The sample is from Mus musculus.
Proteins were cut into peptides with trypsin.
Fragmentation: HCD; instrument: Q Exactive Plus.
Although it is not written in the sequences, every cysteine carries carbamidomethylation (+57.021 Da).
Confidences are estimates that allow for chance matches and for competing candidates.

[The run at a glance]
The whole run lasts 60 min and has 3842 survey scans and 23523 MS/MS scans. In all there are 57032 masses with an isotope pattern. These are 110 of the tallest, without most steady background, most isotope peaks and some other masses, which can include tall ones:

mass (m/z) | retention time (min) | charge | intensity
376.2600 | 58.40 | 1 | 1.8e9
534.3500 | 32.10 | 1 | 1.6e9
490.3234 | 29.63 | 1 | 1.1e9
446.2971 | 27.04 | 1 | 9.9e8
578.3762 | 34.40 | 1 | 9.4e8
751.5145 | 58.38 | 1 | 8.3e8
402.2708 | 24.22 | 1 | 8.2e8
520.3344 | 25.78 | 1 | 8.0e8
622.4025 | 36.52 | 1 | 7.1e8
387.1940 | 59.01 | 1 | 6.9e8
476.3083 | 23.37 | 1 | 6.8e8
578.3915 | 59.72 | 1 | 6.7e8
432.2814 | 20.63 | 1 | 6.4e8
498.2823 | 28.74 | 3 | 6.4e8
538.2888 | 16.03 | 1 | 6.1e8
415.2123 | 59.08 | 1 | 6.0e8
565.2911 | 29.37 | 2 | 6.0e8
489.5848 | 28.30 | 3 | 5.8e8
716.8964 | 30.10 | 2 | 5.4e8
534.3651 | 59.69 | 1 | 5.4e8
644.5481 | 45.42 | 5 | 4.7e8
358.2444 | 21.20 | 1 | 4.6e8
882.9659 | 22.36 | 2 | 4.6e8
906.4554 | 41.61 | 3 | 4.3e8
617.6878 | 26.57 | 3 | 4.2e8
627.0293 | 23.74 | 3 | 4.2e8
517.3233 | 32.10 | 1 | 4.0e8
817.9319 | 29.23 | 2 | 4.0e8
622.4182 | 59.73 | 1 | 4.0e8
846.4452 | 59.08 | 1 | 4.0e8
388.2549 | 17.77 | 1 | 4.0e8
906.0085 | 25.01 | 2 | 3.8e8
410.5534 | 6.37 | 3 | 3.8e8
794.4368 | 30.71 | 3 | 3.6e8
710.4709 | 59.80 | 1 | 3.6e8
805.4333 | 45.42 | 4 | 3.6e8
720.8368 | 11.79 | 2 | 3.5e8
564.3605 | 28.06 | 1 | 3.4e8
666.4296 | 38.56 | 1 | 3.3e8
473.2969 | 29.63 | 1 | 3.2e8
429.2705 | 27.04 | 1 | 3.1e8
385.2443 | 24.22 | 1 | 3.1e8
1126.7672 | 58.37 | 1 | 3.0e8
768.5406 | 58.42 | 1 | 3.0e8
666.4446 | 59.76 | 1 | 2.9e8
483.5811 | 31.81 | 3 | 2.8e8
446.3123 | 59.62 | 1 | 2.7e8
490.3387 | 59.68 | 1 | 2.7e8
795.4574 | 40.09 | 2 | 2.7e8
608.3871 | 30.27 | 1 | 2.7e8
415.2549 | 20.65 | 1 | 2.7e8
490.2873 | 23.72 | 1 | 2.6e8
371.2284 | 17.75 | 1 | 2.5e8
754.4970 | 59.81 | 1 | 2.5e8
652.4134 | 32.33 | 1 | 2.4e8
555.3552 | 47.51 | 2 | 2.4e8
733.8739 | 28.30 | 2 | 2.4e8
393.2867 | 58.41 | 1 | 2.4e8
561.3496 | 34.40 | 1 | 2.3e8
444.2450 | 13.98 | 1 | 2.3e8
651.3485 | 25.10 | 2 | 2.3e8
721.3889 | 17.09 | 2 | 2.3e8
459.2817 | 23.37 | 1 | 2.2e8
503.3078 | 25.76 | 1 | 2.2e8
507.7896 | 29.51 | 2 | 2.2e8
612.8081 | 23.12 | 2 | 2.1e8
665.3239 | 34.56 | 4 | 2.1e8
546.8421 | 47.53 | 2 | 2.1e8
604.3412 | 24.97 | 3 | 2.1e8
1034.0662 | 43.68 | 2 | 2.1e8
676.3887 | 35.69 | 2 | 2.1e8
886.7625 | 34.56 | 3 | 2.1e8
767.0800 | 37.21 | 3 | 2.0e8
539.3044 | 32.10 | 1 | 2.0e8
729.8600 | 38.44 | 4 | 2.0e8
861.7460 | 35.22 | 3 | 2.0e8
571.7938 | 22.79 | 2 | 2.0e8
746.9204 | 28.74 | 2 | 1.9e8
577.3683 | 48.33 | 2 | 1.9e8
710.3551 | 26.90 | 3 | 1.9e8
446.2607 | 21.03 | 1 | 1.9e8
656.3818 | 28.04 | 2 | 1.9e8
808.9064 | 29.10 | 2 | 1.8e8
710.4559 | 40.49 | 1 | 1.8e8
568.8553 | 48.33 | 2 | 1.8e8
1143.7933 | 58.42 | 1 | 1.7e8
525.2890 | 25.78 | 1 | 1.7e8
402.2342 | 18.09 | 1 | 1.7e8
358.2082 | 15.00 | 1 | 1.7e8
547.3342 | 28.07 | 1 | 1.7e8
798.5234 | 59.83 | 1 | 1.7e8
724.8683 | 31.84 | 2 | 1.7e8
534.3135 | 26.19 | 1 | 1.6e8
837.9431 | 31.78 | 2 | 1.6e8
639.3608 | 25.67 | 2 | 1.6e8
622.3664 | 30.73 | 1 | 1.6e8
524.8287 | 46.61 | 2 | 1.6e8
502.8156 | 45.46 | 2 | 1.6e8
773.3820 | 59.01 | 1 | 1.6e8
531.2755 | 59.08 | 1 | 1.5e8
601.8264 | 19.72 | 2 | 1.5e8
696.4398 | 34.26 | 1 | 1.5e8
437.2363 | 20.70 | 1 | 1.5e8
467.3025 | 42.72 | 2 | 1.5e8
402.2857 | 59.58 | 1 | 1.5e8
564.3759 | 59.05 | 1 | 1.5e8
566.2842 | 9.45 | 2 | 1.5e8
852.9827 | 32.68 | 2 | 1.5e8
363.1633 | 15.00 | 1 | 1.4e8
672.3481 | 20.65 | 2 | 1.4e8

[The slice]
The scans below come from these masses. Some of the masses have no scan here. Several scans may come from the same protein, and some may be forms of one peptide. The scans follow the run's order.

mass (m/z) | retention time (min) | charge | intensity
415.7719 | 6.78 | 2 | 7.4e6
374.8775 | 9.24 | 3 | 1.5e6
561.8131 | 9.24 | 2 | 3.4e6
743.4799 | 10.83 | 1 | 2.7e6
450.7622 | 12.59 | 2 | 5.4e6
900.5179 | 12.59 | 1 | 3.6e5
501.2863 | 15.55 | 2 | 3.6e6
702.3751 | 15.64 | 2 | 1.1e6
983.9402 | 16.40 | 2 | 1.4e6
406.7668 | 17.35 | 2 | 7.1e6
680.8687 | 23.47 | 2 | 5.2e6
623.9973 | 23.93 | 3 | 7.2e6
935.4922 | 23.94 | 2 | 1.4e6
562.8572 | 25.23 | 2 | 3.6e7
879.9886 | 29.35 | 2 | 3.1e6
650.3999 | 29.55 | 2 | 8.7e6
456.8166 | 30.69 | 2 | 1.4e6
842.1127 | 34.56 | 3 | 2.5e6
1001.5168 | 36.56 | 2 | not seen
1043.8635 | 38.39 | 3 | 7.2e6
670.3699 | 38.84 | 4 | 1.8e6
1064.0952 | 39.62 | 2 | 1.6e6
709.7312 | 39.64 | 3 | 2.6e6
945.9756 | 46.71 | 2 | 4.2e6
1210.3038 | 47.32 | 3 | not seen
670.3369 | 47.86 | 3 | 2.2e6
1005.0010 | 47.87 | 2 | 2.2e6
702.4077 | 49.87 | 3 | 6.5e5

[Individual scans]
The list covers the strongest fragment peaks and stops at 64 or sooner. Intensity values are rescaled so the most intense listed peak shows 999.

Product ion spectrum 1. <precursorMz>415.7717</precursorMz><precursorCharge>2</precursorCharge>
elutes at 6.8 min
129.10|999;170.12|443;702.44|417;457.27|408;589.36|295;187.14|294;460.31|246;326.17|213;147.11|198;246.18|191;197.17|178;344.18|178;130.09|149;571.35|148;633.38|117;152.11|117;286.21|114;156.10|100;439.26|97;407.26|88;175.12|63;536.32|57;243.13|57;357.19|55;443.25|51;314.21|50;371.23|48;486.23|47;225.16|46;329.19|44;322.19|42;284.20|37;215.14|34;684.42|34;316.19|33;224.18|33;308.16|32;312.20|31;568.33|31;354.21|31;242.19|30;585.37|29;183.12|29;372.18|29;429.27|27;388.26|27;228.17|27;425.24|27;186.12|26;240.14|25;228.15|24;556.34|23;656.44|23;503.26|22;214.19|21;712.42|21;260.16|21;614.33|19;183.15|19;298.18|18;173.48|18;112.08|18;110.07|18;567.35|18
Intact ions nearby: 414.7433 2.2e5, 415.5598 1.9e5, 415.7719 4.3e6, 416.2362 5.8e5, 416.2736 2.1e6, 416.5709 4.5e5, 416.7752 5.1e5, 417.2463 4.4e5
Leading candidate: no peptide assigned

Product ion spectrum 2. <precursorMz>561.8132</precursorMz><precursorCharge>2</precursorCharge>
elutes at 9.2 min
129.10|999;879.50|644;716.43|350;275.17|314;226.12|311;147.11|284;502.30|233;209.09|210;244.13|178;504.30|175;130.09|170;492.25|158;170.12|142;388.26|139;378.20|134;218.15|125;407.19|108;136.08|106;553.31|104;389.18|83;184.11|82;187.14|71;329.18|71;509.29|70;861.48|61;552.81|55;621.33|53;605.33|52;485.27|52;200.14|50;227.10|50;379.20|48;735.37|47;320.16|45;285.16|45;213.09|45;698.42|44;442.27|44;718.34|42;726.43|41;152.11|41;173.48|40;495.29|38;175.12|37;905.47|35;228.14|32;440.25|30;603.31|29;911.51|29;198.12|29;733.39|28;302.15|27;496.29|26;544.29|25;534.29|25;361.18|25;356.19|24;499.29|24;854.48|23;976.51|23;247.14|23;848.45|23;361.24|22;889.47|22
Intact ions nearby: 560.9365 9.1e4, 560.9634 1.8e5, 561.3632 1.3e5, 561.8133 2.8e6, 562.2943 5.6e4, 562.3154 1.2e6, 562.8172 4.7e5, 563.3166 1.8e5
Leading candidate: DKYK(hib)NIGAK [probable, 90%]
Assigned peaks:
147.11  y1
218.15  y2
275.17  y3
388.26  y4
502.30  y5
716.43  y6
879.50  y7
440.25  y7++
504.30  y8++
244.13  b2
407.19  b3
621.33  b4
735.37  b5
848.45  b6
905.47  b7
976.51  b8
129.10  y1-H2O
130.09  y1-NH3
200.14  y2-H2O
485.27  y5-NH3
226.12  b2-H2O
227.10  b2-NH3
389.18  b3-H2O
603.31  b4-H2O
718.34  b5-NH3
379.20  a3
552.81  precursor-H2O++
553.31  precursor-NH3++
228.14  int(NI)
285.16  int(NIG)
329.18  int(K(hib)N)
356.19  int(NIGA)
378.20  int(YK(hib))
442.27  int(K(hib)NI)
492.25  int(YK(hib)N)
499.29  int(K(hib)NIG)
136.08  immonium Y

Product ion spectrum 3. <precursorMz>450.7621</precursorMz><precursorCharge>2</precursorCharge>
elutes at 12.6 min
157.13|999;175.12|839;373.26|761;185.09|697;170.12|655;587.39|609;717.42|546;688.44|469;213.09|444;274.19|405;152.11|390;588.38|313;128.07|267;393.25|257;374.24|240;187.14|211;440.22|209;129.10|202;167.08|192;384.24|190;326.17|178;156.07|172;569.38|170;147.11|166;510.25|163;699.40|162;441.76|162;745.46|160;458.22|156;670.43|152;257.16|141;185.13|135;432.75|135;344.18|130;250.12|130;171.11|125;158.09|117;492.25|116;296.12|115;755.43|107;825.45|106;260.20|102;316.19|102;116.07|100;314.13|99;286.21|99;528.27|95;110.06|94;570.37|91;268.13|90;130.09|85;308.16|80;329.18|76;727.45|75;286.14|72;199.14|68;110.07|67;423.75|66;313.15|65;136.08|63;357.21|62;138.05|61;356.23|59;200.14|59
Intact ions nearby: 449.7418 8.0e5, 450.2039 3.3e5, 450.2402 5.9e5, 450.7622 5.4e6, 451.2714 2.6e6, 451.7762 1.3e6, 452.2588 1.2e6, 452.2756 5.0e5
Leading candidate: DPTK(hib)VVR [probable, 90%]
Assigned peaks:
175.12  y1
274.19  y2
373.26  y3
587.39  y4
688.44  y5
393.25  y6++
213.09  b2
314.13  b3
528.27  b4
158.09  y1-NH3
257.16  y2-NH3
356.23  y3-NH3
569.38  y4-H2O
670.43  y5-H2O
384.24  y6-H2O++
296.12  b3-H2O
510.25  b4-H2O
185.09  a2
286.14  a3
441.76  precursor-H2O++
199.14  int(VV)
316.19  int(TK(hib))

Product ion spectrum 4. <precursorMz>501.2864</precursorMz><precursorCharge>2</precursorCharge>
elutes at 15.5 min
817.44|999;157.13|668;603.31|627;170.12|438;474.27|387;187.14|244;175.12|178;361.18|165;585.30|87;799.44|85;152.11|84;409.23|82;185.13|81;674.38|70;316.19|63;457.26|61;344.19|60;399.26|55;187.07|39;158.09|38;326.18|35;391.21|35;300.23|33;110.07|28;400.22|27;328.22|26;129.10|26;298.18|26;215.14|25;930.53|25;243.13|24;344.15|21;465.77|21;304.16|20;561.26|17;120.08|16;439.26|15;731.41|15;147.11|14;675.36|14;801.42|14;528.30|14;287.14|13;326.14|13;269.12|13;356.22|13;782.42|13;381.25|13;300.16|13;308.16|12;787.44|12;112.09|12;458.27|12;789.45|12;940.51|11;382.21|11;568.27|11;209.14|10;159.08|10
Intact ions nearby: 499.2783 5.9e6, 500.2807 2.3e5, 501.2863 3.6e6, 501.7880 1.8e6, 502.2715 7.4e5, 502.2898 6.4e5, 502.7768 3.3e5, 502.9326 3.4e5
Leading candidate: AIK(hib)ELGER [probable, 90%]
Assigned peaks:
175.12  y1
304.16  y2
361.18  y3
474.27  y4
603.31  y5
817.44  y6
409.23  y6++
930.53  y7
465.77  y7++
185.13  b2
399.26  b3
528.30  b4
158.09  y1-NH3
287.14  y2-NH3
585.30  y5-H2O
799.44  y6-H2O
400.22  y6-H2O++
457.26  y7-NH3++
381.25  b3-H2O
157.13  a2
159.08  int(GE-CO)
187.07  int(GE)
215.14  int(EL-CO)
243.13  int(EL)
300.16  int(ELG)
300.23  int(IK(hib)-CO)
328.22  int(IK(hib))
112.09  immonium R-NH3

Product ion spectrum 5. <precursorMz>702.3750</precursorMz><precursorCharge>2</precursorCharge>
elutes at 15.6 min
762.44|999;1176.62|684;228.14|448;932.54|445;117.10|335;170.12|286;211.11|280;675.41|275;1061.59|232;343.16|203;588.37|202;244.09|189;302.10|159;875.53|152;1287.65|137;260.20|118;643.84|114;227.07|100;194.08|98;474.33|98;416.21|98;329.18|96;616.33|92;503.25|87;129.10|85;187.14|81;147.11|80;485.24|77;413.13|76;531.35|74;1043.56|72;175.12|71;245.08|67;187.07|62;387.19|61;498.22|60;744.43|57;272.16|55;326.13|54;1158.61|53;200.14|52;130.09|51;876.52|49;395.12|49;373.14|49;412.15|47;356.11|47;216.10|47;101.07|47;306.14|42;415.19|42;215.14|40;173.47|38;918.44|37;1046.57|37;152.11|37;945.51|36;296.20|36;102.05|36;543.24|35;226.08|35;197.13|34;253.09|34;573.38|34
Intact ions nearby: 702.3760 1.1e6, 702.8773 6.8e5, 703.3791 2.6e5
Leading candidate: VQDEGISSGGK(hib)LK [probable, 90%]
Assigned peaks:
147.11  y1
260.20  y2
474.33  y3
531.35  y4
588.37  y5
675.41  y6
762.44  y7
875.53  y8
932.54  y9
1061.59  y10
1176.62  y11
228.14  b2
343.16  b3
129.10  y1-H2O
130.09  y1-NH3
744.43  y7-H2O
1158.61  y11-H2O
1287.65  y12-NH3
643.84  y12-H2O++
211.11  b2-NH3
326.13  b3-NH3
200.14  a2
187.07  int(EG)
216.10  int(QD-CO)
227.07  int(DE-H2O)
244.09  int(QD)
245.08  int(DE)
272.16  int(GK(hib))
302.10  int(DEG)
329.18  int(GGK(hib))
373.14  int(QDE)
387.19  int(EGIS)
415.19  int(DEGI)
416.21  int(SGGK(hib))
101.07  immonium Q
102.05  immonium E

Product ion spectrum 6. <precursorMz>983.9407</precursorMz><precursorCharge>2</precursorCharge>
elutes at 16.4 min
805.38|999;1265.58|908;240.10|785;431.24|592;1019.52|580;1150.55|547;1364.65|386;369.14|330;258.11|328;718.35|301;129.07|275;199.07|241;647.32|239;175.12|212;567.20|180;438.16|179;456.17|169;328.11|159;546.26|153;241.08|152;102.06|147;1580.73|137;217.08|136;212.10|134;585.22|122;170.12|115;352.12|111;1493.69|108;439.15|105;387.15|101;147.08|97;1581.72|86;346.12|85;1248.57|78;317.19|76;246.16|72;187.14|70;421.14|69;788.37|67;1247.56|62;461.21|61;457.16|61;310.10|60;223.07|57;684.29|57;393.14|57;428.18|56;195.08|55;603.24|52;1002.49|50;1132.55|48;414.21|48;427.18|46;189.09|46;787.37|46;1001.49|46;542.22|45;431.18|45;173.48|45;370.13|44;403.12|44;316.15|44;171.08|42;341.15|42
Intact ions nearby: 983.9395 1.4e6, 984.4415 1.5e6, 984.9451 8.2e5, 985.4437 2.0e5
Leading candidate: EQESEVDMK(hib)SATDNAAR [probable, 90%]
Assigned peaks:
175.12  y1
246.16  y2
317.19  y3
431.24  y4
546.26  y5
647.32  y6
718.35  y7
805.38  y8
1019.52  y9
1150.55  y10
1265.58  y11
1364.65  y12
1493.69  y13
1580.73  y14
258.11  b2
387.15  b3
414.21  y4-NH3
787.37  y8-H2O
1002.49  y9-NH3
1132.55  y10-H2O
240.10  b2-H2O
241.08  b2-NH3
369.14  b3-H2O
456.17  b4-H2O
457.16  b4-NH3
585.22  b5-H2O
684.29  b6-H2O
102.06  a1
189.09  int(ES-CO)
199.07  int(ES-H2O)
217.08  int(ES)
316.15  int(SEV)
328.11  int(ESE-H2O)
346.12  int(ESE)
431.18  int(SEVD)
461.21  int(DMK(hib))

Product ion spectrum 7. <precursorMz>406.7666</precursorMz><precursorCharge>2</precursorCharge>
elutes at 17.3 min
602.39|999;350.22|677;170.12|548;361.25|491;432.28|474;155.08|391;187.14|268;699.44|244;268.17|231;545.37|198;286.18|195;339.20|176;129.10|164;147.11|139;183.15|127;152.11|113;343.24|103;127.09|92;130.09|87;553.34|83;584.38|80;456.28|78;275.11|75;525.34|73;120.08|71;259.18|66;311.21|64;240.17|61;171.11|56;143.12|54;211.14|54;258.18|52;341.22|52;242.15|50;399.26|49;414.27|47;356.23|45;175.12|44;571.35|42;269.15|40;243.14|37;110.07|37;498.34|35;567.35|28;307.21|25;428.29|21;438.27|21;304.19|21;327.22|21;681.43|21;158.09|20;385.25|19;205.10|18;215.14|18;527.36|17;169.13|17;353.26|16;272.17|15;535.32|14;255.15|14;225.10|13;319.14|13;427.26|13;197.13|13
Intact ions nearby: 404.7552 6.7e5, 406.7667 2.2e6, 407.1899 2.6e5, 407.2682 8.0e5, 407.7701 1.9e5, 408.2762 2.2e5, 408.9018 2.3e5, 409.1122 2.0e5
Leading candidate: LPGIAK(hib)K [probable, 90%]
Assigned peaks:
147.11  y1
361.25  y2
432.28  y3
545.37  y4
602.39  y5
699.44  y6
350.22  y6++
211.14  b2
268.17  b3
129.10  y1-H2O
130.09  y1-NH3
343.24  y2-H2O
414.27  y3-H2O
527.36  y4-H2O
183.15  a2
240.17  a3
127.09  int(PG-CO)
143.12  int(GI-CO)
155.08  int(PG)
171.11  int(GI)
242.15  int(GIA)
258.18  int(AK(hib)-CO)
286.18  int(AK(hib))
339.20  int(PGIA)
399.26  int(IAK(hib))
456.28  int(GIAK(hib))
553.34  int(PGIAK(hib))

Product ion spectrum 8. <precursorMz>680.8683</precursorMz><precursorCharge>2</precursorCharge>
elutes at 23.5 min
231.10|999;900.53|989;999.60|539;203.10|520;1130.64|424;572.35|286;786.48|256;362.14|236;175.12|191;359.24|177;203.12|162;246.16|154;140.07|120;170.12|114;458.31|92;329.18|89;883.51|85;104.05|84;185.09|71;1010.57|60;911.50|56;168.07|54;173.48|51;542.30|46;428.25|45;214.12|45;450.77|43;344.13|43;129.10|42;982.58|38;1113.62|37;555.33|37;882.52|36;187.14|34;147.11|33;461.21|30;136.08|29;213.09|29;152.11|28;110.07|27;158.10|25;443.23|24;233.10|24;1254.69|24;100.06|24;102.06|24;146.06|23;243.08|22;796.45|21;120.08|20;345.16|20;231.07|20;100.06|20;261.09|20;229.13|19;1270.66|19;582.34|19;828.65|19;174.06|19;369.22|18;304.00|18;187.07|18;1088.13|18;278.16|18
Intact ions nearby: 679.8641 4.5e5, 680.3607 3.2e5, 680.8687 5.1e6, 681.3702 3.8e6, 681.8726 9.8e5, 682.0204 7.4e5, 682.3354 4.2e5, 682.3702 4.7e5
Leading candidate: TEMVNK(hib)NVLAR [probable, 90%]
Assigned peaks:
175.12  y1
246.16  y2
359.24  y3
458.31  y4
572.35  y5
786.48  y6
900.53  y7
450.77  y7++
999.60  y8
1130.64  y9
231.10  b2
362.14  b3
461.21  b4
229.13  y2-NH3
555.33  y5-NH3
883.51  y7-NH3
1113.62  y9-NH3
213.09  b2-H2O
344.13  b3-H2O
203.10  a2
214.12  int(VN)
233.10  int(EM-CO)
243.08  int(EM-H2O)
261.09  int(EM)
329.18  int(NK(hib))
345.16  int(MVN)
428.25  int(VNK(hib))
443.23  int(NK(hib)N)
542.30  int(VNK(hib)N)
102.06  immonium E
104.05  immonium M

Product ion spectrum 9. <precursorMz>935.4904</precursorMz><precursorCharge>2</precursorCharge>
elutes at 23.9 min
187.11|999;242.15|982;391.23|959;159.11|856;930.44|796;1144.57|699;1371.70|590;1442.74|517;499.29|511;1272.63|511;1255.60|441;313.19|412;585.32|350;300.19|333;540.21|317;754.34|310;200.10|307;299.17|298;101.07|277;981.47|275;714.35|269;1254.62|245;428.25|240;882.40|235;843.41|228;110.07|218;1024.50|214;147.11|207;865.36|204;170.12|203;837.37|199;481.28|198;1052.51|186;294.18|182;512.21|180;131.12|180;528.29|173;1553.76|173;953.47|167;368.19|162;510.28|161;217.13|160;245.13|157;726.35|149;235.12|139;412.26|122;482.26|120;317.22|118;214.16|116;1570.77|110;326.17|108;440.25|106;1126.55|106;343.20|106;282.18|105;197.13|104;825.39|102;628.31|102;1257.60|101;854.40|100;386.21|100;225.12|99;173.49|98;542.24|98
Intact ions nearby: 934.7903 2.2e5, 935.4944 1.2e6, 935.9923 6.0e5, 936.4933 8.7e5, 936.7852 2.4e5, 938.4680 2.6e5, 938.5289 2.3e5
Leading candidate: SVIQAVQK(hib)SEEGHPFK [probable, 90%]
Assigned peaks:
147.11  y1
294.18  y2
391.23  y3
528.29  y4
585.32  y5
714.35  y6
843.41  y7
930.44  y8
1144.57  y9
1272.63  y10
1371.70  y11
1442.74  y12
187.11  b2
300.19  b3
428.25  b4
499.29  b5
510.28  y4-H2O
825.39  y7-H2O
1126.55  y9-H2O
1254.62  y10-H2O
1255.60  y10-NH3
628.31  y10-NH3++
1553.76  y13-NH3
282.18  b3-H2O
481.28  b5-H2O
482.26  b5-NH3
159.11  a2
200.10  int(QA)
214.16  int(IQ-CO)
217.13  int(PF-CO)
235.12  int(HP)
242.15  int(IQ)
245.13  int(PF)
299.17  int(QAV)
313.19  int(IQA)
343.20  int(QK(hib))
412.26  int(VIQA)
101.07  immonium Q
110.07  immonium H

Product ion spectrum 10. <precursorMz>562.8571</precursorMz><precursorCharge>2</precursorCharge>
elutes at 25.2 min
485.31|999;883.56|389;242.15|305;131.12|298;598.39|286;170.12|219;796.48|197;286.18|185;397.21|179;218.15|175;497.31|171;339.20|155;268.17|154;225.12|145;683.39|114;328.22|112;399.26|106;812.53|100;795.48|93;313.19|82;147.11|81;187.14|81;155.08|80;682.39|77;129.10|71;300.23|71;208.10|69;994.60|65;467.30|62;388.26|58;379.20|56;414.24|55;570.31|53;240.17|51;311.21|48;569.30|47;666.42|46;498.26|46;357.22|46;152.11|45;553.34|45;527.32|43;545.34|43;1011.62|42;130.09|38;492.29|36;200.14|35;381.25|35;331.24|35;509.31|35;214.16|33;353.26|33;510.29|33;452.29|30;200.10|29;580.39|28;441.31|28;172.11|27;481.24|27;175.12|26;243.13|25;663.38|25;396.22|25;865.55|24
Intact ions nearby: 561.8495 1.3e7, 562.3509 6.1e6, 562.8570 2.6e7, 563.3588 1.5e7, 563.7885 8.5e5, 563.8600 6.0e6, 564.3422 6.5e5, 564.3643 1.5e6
Leading candidate: IQAK(hib)LPGIAK [probable, 90%]
Assigned peaks:
147.11  y1
218.15  y2
331.24  y3
388.26  y4
485.31  y5
598.39  y6
812.53  y7
883.56  y8
1011.62  y9
242.15  b2
313.19  b3
527.32  b4
129.10  y1-H2O
130.09  y1-NH3
200.14  y2-H2O
994.60  y9-NH3
225.12  b2-NH3
509.31  b4-H2O
510.29  b4-NH3
214.16  a2
155.08  int(PG)
172.11  int(QA-CO)
200.10  int(QA)
268.17  int(LPG)
286.18  int(AK(hib))
300.23  int(K(hib)L-CO)
328.22  int(K(hib)L)
339.20  int(PGIA)
381.25  int(LPGI)
399.26  int(AK(hib)L)
414.24  int(QAK(hib))

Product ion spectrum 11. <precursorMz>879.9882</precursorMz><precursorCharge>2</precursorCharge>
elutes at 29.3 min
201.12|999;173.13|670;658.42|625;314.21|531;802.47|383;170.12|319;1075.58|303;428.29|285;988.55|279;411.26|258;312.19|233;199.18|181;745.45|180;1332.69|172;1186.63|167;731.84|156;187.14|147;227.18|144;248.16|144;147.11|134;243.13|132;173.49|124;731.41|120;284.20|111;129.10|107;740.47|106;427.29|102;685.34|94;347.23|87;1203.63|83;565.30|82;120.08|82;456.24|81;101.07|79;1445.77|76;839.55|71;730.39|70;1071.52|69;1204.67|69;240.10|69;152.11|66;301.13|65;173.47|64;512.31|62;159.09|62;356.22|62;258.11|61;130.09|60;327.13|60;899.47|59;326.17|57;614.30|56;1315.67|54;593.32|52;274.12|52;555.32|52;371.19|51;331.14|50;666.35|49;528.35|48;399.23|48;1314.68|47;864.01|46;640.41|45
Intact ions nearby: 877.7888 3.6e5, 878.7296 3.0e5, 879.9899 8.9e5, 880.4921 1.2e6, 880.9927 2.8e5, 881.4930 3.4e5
Leading candidate: TVIIEQSWGSPK(hib)VTK [probable, 90%]
Assigned peaks:
147.11  y1
248.16  y2
347.23  y3
658.42  y5
745.45  y6
802.47  y7
988.55  y8
1075.58  y9
1203.63  y10
1332.69  y11
1445.77  y12
201.12  b2
314.21  b3
427.29  b4
129.10  y1-H2O
130.09  y1-NH3
640.41  y5-H2O
593.32  y10-H2O++
1314.68  y11-H2O
1315.67  y11-NH3
173.13  a2
199.18  int(II-CO)
227.18  int(II)
240.10  int(EQ-H2O)
243.13  int(IE)
258.11  int(EQ)
274.12  int(SW)
284.20  int(PK(hib)-CO)
312.19  int(PK(hib))
331.14  int(SWG)
356.22  int(IIE)
371.19  int(IEQ)
399.23  int(SPK(hib))
411.26  int(PK(hib)V)
512.31  int(PK(hib)VT)
101.07  immonium Q
159.09  immonium W

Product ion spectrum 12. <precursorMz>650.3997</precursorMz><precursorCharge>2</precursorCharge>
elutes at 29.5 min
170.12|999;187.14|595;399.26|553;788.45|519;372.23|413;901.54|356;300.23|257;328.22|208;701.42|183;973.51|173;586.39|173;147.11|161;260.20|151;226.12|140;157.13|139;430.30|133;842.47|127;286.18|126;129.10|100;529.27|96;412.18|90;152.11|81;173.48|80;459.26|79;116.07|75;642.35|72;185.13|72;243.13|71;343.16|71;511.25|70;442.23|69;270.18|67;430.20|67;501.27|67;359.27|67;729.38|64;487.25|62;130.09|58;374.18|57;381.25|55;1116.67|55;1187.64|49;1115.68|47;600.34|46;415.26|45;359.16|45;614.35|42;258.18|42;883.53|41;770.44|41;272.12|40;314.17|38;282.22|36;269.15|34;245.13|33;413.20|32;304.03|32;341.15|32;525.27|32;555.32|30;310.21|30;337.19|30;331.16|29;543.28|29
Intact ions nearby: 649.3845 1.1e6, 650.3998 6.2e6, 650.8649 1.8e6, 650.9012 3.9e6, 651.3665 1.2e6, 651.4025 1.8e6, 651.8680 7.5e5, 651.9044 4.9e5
Leading candidate: LAK(hib)LSDGVAVLK [probable, 90%]
Assigned peaks:
147.11  y1
260.20  y2
359.27  y3
430.30  y4
586.39  y6
701.42  y7
788.45  y8
901.54  y9
1115.68  y10
185.13  b2
399.26  b3
129.10  y1-H2O
130.09  y1-NH3
770.44  y8-H2O
883.53  y9-H2O
381.25  b3-H2O
157.13  a2
270.18  int(VAV)
272.12  int(DGV)
343.16  int(DGVA)
359.16  int(SDGV)
415.26  int(K(hib)LS)

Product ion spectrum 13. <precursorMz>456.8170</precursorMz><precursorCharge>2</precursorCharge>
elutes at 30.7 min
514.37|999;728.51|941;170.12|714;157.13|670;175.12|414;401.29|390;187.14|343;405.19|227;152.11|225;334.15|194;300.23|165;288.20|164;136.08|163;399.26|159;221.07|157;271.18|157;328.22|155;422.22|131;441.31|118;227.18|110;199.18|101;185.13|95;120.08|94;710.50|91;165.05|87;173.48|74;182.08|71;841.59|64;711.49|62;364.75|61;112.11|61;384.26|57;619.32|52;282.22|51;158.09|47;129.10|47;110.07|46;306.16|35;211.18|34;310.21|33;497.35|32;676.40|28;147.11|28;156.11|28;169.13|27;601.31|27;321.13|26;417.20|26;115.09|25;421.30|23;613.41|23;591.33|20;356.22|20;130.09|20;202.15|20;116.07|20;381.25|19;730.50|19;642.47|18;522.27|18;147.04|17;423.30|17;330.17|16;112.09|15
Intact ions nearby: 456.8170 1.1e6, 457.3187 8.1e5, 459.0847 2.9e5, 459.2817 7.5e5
Leading candidate: ALK(hib)LIIR [probable, 90%]
Assigned peaks:
175.12  y1
288.20  y2
401.29  y3
514.37  y4
728.51  y5
364.75  y5++
841.59  y6
421.30  y6++
185.13  b2
399.26  b3
158.09  y1-NH3
271.18  y2-NH3
384.26  y3-NH3
497.35  y4-NH3
381.25  b3-H2O
157.13  a2
199.18  int(LI-CO)
227.18  int(LI)
300.23  int(LK(hib)-CO)
328.22  int(LK(hib))
441.31  int(LK(hib)L)
112.09  immonium R-NH3

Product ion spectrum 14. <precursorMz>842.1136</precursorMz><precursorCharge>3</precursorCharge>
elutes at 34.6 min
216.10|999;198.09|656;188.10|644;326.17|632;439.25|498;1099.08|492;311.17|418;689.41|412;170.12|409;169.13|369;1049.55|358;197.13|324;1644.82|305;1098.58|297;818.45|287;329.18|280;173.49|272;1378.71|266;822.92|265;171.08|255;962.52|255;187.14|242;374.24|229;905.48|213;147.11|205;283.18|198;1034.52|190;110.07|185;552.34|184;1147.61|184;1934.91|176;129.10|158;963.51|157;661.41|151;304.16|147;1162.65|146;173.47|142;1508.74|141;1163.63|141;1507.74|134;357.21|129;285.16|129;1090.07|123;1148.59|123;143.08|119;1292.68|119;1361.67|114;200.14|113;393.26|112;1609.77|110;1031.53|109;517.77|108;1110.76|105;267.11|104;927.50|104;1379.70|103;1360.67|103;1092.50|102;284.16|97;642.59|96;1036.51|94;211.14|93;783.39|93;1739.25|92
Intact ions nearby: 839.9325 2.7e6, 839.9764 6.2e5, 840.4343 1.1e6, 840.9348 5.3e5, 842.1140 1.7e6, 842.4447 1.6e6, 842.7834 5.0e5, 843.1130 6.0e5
Leading candidate: NTLPVELLHESELSGSETK(hib)NIK [probable, 90%]
Assigned peaks:
147.11  y1
374.24  y3
689.41  y5
818.45  y6
905.48  y7
962.52  y8
1049.55  y9
1162.65  y10
1378.71  y12
1507.74  y13
1644.82  y14
822.92  y14++
1098.58  y19++
216.10  b2
329.18  b3
129.10  y1-H2O
357.21  y3-NH3
1031.53  y9-H2O
1361.67  y12-NH3
1090.07  y19-NH3++
198.09  b2-H2O
311.17  b3-H2O
188.10  a2
169.13  int(PV-CO)
197.13  int(PV)
211.14  int(LP)
267.11  int(HE)
326.17  int(PVE)
439.25  int(LPVE)
552.34  int(PVELL)
110.07  immonium H
1099.08  y19++ M+1
1508.74  y13 M+1

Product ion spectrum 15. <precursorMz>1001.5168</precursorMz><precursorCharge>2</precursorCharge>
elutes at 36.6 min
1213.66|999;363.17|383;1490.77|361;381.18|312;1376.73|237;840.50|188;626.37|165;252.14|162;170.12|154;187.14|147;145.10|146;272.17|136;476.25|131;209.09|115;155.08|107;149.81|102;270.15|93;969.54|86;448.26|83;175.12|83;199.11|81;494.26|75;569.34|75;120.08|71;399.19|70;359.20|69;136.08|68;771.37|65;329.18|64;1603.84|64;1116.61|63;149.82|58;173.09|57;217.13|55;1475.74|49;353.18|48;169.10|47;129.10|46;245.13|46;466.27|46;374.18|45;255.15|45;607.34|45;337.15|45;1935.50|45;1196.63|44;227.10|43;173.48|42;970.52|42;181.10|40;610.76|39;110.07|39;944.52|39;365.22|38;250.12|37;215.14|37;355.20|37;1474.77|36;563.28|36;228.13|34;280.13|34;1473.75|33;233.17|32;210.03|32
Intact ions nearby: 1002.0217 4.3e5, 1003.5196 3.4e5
Leading candidate: EPATINYPFEK(hib)GPLSPR [probable, 90%]
Assigned peaks:
175.12  y1
272.17  y2
359.20  y3
569.34  y5
626.37  y6
840.50  y7
969.54  y8
1116.61  y9
1213.66  y10
607.34  y10++
1376.73  y11
1490.77  y12
1603.84  y13
227.10  b2
399.19  b4
255.15  y2-NH3
1196.63  y10-NH3
1473.75  y12-NH3
209.09  b2-H2O
280.13  b3-H2O
381.18  b4-H2O
494.26  b5-H2O
771.37  b7-H2O
199.11  a2
270.15  a3
145.10  int(AT-CO)
155.08  int(GP)
169.10  int(PA)
173.09  int(AT)
187.14  int(TI-CO)
215.14  int(TI)
217.13  int(PF-CO)
228.13  int(IN)
245.13  int(PF)
329.18  int(TIN)
355.20  int(GPLS)
120.08  immonium F
136.08  immonium Y
1474.77  y12-NH3 M+1

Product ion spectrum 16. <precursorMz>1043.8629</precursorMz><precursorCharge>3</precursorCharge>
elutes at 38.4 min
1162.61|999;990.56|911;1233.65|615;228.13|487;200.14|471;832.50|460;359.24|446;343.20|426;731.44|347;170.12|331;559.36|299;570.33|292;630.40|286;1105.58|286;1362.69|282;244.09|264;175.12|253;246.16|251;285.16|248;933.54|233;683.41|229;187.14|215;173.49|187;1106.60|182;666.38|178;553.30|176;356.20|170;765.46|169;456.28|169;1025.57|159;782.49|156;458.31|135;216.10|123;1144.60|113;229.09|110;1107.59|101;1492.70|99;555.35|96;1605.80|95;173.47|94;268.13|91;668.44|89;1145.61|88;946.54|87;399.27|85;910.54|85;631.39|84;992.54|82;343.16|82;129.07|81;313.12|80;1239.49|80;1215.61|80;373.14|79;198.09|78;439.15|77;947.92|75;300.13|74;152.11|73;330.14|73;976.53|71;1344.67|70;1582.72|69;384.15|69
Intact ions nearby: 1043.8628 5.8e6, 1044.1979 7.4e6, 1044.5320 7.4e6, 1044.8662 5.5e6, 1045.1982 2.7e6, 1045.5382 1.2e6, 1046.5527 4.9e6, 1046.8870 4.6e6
Leading candidate: NIGAK(hib)LVQDVANNTNEEAGDGTTTATVLAR [probable, 90%]
Assigned peaks:
175.12  y1
246.16  y2
359.24  y3
458.31  y4
559.36  y5
630.40  y6
731.44  y7
832.50  y8
933.54  y9
990.56  y10
1105.58  y11
553.30  y11++
1162.61  y12
1233.65  y13
1362.69  y14
1605.80  y16
228.13  b2
285.16  b3
356.20  b4
570.33  b5
683.41  b6
782.49  b7
910.54  b8
1025.57  b9
1144.60  y12-H2O
1344.67  y14-H2O
268.13  b3-NH3
666.38  b6-NH3
765.46  b7-NH3
200.14  a2
129.07  int(GA)
198.09  int(NT-H2O)
216.10  int(NT)
229.09  int(NN)
244.09  int(QD)
300.13  int(ANN)
343.20  int(GAK(hib))
373.14  int(NEE)
456.28  int(IGAK(hib))

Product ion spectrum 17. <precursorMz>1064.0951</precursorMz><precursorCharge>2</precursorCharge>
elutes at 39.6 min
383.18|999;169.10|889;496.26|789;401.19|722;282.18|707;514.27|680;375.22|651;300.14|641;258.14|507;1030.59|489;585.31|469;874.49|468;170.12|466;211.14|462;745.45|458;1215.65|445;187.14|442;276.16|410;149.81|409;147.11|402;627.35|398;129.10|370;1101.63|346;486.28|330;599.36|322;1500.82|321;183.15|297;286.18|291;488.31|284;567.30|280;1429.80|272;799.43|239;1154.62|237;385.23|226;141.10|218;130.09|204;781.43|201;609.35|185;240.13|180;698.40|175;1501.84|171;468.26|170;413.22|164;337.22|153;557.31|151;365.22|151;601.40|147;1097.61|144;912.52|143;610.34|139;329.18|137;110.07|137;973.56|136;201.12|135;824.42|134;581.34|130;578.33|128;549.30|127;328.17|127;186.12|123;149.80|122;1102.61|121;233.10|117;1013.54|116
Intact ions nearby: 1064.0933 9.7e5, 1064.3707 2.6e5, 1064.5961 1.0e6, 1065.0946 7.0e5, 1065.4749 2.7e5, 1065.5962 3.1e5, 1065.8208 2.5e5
Leading candidate: IPAMTIAK(hib)NAGVEGSLIVEK [probable, 90%]
Assigned peaks:
147.11  y1
276.16  y2
375.22  y3
488.31  y4
601.40  y5
745.45  y7
874.49  y8
973.56  y9
1030.59  y10
1101.63  y11
1215.65  y12
1429.80  y13
1500.82  y14
211.14  b2
282.18  b3
413.22  b4
514.27  b5
627.35  b6
698.40  b7
912.52  b8
1097.61  b10
549.30  b10++
1154.62  b11
129.10  y1-H2O
130.09  y1-NH3
258.14  y2-H2O
1013.54  y10-NH3
496.26  b5-H2O
609.35  b6-H2O
183.15  a2
385.23  a4
486.28  a5
599.36  a6
141.10  int(PA-CO)
169.10  int(PA)
201.12  int(SL)
233.10  int(MT)
286.18  int(AK(hib))
300.14  int(PAM)
329.18  int(K(hib)N)
401.19  int(PAMT)
585.31  int(PAMTIA)

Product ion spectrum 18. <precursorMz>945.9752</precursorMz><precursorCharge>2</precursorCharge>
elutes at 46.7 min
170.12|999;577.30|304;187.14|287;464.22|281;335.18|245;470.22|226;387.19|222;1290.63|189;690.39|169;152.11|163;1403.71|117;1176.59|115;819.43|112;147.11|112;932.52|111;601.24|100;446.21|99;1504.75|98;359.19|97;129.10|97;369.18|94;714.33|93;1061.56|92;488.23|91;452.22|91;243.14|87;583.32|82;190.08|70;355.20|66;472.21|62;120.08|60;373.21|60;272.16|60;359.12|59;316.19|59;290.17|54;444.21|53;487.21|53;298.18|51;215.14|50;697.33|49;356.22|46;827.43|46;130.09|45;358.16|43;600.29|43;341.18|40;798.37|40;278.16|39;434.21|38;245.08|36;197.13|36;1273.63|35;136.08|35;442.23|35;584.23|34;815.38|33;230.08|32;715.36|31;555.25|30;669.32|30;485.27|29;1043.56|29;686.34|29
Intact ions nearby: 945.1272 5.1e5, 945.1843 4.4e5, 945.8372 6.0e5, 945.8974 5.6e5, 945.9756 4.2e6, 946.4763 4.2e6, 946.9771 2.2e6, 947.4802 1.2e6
Leading candidate: DGK(hib)TLNDELEIIEGMK [probable, 90%]
Assigned peaks:
147.11  y1
278.16  y2
335.18  y3
464.22  y4
577.30  y5
690.39  y6
819.43  y7
932.52  y8
1061.56  y9
1176.59  y10
1290.63  y11
1403.71  y12
1504.75  y13
387.19  b3
488.23  b4
129.10  y1-H2O
130.09  y1-NH3
446.21  y4-H2O
369.18  b3-H2O
470.22  b4-H2O
583.32  b5-H2O
359.19  a3
187.14  int(TL-CO)
197.13  int(TL-H2O)
215.14  int(TL)
230.08  int(ND)
243.14  int(EL)
245.08  int(DE)
272.16  int(GK(hib))
298.18  int(K(hib)T-H2O)
316.19  int(K(hib)T)
355.20  int(GK(hib)T-H2O)
356.22  int(LEI)
358.16  int(DEL)
359.12  int(NDE)
373.21  int(GK(hib)T)
444.21  int(TLND)
472.21  int(LNDE)
487.21  int(DELE)

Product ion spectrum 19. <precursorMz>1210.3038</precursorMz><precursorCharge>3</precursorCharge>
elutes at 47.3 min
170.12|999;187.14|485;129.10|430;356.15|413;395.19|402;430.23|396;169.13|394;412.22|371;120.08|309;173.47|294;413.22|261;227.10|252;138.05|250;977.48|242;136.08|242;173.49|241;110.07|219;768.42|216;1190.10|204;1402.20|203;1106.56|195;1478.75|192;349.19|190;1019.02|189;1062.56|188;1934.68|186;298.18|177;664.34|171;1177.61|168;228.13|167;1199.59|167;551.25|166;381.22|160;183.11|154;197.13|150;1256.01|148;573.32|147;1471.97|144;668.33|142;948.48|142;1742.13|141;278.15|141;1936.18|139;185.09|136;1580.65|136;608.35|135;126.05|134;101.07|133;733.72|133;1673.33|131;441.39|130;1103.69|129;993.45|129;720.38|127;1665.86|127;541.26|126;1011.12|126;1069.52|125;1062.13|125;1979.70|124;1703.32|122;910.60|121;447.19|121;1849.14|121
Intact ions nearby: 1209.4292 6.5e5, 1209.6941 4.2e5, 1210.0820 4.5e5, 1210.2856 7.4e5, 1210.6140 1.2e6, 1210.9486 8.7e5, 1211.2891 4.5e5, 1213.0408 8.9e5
Leading candidate: QSK(hib)PVTTPEEIAQVATISANGDKDIGNIISDAMK as its M+1 isotope [unlikely, 25%]; or QSK(hib)PVTTPEEIAQVATISAN(deam)GDKDIGNIISDAMK [unlikely, 10%]; or something else [likely, 65%]
A deamidated peptide is hard to tell from a heavier isotope of the unmodified one.
Assigned peaks under the best match:
278.15  y2
349.19  y3
551.25  y5
664.34  y6
948.48  y9
430.23  b3
1665.86  b15
129.10  y1-H2O
447.19  y4-NH3
412.22  b3-H2O
608.35  b5-H2O
1478.75  b13-NH3
101.07  a1

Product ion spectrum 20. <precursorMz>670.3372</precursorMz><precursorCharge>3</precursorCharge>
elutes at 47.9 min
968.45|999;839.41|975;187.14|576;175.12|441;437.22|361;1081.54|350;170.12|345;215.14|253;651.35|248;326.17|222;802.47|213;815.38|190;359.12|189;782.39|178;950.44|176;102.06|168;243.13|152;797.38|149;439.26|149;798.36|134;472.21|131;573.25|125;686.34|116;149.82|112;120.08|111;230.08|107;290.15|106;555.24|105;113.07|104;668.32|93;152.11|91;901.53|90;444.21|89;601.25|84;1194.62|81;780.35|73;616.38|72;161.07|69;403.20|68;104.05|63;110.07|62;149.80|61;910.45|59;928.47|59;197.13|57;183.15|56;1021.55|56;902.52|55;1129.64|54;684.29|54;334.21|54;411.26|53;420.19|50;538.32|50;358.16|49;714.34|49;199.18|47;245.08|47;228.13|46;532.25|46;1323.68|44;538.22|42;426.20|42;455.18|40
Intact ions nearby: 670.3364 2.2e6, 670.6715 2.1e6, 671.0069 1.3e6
Leading candidate: TLNDELEIIEGMK(hib)FDR [probable, 90%]
Assigned peaks:
175.12  y1
290.15  y2
437.22  y3
651.35  y4
326.17  y4++
782.39  y5
839.41  y6
968.45  y7
1081.54  y8
1194.62  y9
1323.68  y10
215.14  b2
444.21  b4
573.25  b5
686.34  b6
815.38  b7
928.47  b8
420.19  y3-NH3
950.44  y7-H2O
197.13  b2-H2O
426.20  b4-H2O
555.24  b5-H2O
668.32  b6-H2O
797.38  b7-H2O
798.36  b7-NH3
910.45  b8-H2O
187.14  a2
228.13  int(LN)
230.08  int(ND)
243.13  int(EL)
245.08  int(DE)
358.16  int(DEL)
359.12  int(NDE)
403.20  int(GMK(hib))
472.21  int(LNDE)
102.06  immonium E
104.05  immonium M
120.08  immonium F

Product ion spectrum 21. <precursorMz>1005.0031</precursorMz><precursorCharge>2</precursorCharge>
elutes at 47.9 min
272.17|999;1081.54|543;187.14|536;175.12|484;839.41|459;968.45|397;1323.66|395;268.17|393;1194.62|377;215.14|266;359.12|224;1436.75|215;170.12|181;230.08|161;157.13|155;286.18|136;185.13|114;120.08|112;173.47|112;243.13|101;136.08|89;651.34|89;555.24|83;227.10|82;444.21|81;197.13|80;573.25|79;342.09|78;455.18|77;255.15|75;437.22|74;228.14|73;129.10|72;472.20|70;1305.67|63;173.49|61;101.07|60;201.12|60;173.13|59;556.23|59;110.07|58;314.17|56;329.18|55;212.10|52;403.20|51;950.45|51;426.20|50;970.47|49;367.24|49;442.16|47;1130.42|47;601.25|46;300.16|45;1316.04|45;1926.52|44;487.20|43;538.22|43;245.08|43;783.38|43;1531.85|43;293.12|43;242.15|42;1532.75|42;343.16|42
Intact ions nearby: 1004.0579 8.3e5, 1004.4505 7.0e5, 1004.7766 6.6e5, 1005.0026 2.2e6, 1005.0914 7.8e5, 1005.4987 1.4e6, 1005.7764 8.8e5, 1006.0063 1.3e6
Same neutral mass as scan 20, in a different charge state and at about the same time. Shared peaks include scan 20's y1, y3, y4, y6, y7, y8, y9 and y10.
Leading candidate: TLNDELEIIEGMK(hib)FDR [probable, 90%]
Assigned peaks:
175.12  y1
437.22  y3
651.34  y4
839.41  y6
968.45  y7
1081.54  y8
1194.62  y9
1323.66  y10
1436.75  y11
215.14  b2
329.18  b3
444.21  b4
573.25  b5
950.45  y7-H2O
197.13  b2-H2O
426.20  b4-H2O
555.24  b5-H2O
187.14  a2
228.14  int(LN)
230.08  int(ND)
243.13  int(EL)
245.08  int(DE)
300.16  int(IEG)
343.16  int(LND)
359.12  int(NDE)
403.20  int(GMK(hib))
472.20  int(LNDE)
487.20  int(DELE)
120.08  immonium F

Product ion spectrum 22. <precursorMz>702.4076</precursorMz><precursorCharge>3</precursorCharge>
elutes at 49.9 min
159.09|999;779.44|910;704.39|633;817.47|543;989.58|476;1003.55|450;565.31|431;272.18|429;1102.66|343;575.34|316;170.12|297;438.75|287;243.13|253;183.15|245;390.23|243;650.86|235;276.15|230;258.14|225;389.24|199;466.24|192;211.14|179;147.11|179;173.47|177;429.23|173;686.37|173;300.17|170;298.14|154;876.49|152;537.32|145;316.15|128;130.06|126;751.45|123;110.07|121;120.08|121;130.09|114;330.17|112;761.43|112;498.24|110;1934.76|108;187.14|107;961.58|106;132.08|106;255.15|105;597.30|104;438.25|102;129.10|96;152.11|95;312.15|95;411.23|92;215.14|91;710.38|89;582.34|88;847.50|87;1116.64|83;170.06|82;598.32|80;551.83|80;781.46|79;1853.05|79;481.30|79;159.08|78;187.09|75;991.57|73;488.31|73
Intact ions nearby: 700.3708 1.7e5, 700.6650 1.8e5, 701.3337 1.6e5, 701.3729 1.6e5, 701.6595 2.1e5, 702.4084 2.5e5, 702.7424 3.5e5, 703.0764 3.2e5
Leading candidate: LNTHVK(hib)PLIWIESVIEK [probable, 90%]
Assigned peaks:
147.11  y1
276.15  y2
389.24  y3
488.31  y4
575.34  y5
704.39  y6
817.47  y7
1003.55  y8
1116.64  y9
466.24  b4
565.31  b5
779.44  b6
390.23  b6++
876.49  b7
438.75  b7++
989.58  b8
1102.66  b9
551.83  b9++
129.10  y1-H2O
130.09  y1-NH3
258.14  y2-H2O
686.37  y6-H2O
312.15  b3-NH3
761.43  b6-H2O
438.25  a4
537.32  a5
751.45  a6
183.15  int(PL-CO)
211.14  int(PL)
215.14  int(IE-CO)
243.13  int(IE)
272.18  int(IW-CO)
298.14  int(ESV-H2O)
300.17  int(IW)
316.15  int(ESV)
330.17  int(IES)
110.07  immonium H
159.09  immonium W

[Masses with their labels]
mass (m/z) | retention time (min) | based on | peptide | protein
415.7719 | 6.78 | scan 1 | unknown | -
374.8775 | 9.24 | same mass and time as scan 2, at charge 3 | DKYK(hib)NIGAK | Hspd1
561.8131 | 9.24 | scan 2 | DKYK(hib)NIGAK | Hspd1
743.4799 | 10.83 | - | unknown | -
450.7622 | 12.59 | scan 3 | DPTK(hib)VVR | Hspd1
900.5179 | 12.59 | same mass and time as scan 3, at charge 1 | DPTK(hib)VVR | Hspd1
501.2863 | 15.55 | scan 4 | AIK(hib)ELGER | Rtn3
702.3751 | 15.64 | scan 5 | VQDEGISSGGK(hib)LK | Rtn3
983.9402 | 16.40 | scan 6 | EQESEVDMK(hib)SATDNAAR | Ndufs8
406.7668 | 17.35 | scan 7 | LPGIAK(hib)K | Rtn3
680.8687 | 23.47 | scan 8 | TEMVNK(hib)NVLAR | Rtn3
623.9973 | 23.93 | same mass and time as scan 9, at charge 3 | SVIQAVQK(hib)SEEGHPFK | Rtn3
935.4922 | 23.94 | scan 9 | SVIQAVQK(hib)SEEGHPFK | Rtn3
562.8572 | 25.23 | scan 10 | IQAK(hib)LPGIAK | Rtn3
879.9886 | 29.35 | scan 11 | TVIIEQSWGSPK(hib)VTK | Hspd1
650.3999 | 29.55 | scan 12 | LAK(hib)LSDGVAVLK | Hspd1
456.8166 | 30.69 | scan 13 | ALK(hib)LIIR | Rtn3
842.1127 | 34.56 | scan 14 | NTLPVELLHESELSGSETK(hib)NIK | Rtn3
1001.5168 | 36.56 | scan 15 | EPATINYPFEK(hib)GPLSPR | Ndufs8
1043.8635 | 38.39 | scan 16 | NIGAK(hib)LVQDVANNTNEEAGDGTTTATVLAR | Hspd1
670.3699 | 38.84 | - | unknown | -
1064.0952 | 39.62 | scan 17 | IPAMTIAK(hib)NAGVEGSLIVEK | Hspd1
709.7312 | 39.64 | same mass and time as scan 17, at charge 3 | IPAMTIAK(hib)NAGVEGSLIVEK | Hspd1
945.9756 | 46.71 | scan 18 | DGK(hib)TLNDELEIIEGMK | Hspd1
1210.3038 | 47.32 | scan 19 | QSK(hib)PVTTPEEIAQVATISANGDKDIGNIISDAMK as its M+1 isotope (only a guess) | Hspd1, if the peptide is right
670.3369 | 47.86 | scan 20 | TLNDELEIIEGMK(hib)FDR | Hspd1
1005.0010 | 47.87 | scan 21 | TLNDELEIIEGMK(hib)FDR | Hspd1
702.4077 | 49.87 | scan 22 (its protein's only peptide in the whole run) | LNTHVK(hib)PLIWIESVIEK | Ap1m1 (rests on one peptide)

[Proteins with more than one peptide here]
- Scans 2, 3, 11, 12, 16, 17, 18, 20 and 21: 8 peptides of 60 kDa heat shock protein, mitochondrial (Hspd1, P63038). These scans cover residues 61-75, 88-121, 203-221, 394-405, 474-493 and 520-526 of its 573 residues. Scan 19 may belong here too.
- Scans 4, 5, 7, 8, 9, 10, 13 and 14: 8 peptides of Reticulon-3 (Rtn3, Q9ES97). These scans cover residues 634-655, 685-692, 697-709, 759-769, 830-845, 873-879 and 951-961 of its 964 residues.
- Scans 6 and 15: 2 peptides of NADH dehydrogenase [ubiquinone] iron-sulfur protein 8, mitochondrial (Ndufs8, Q8K3J1). These scans cover residues 43-59 and 80-96 of its 212 residues.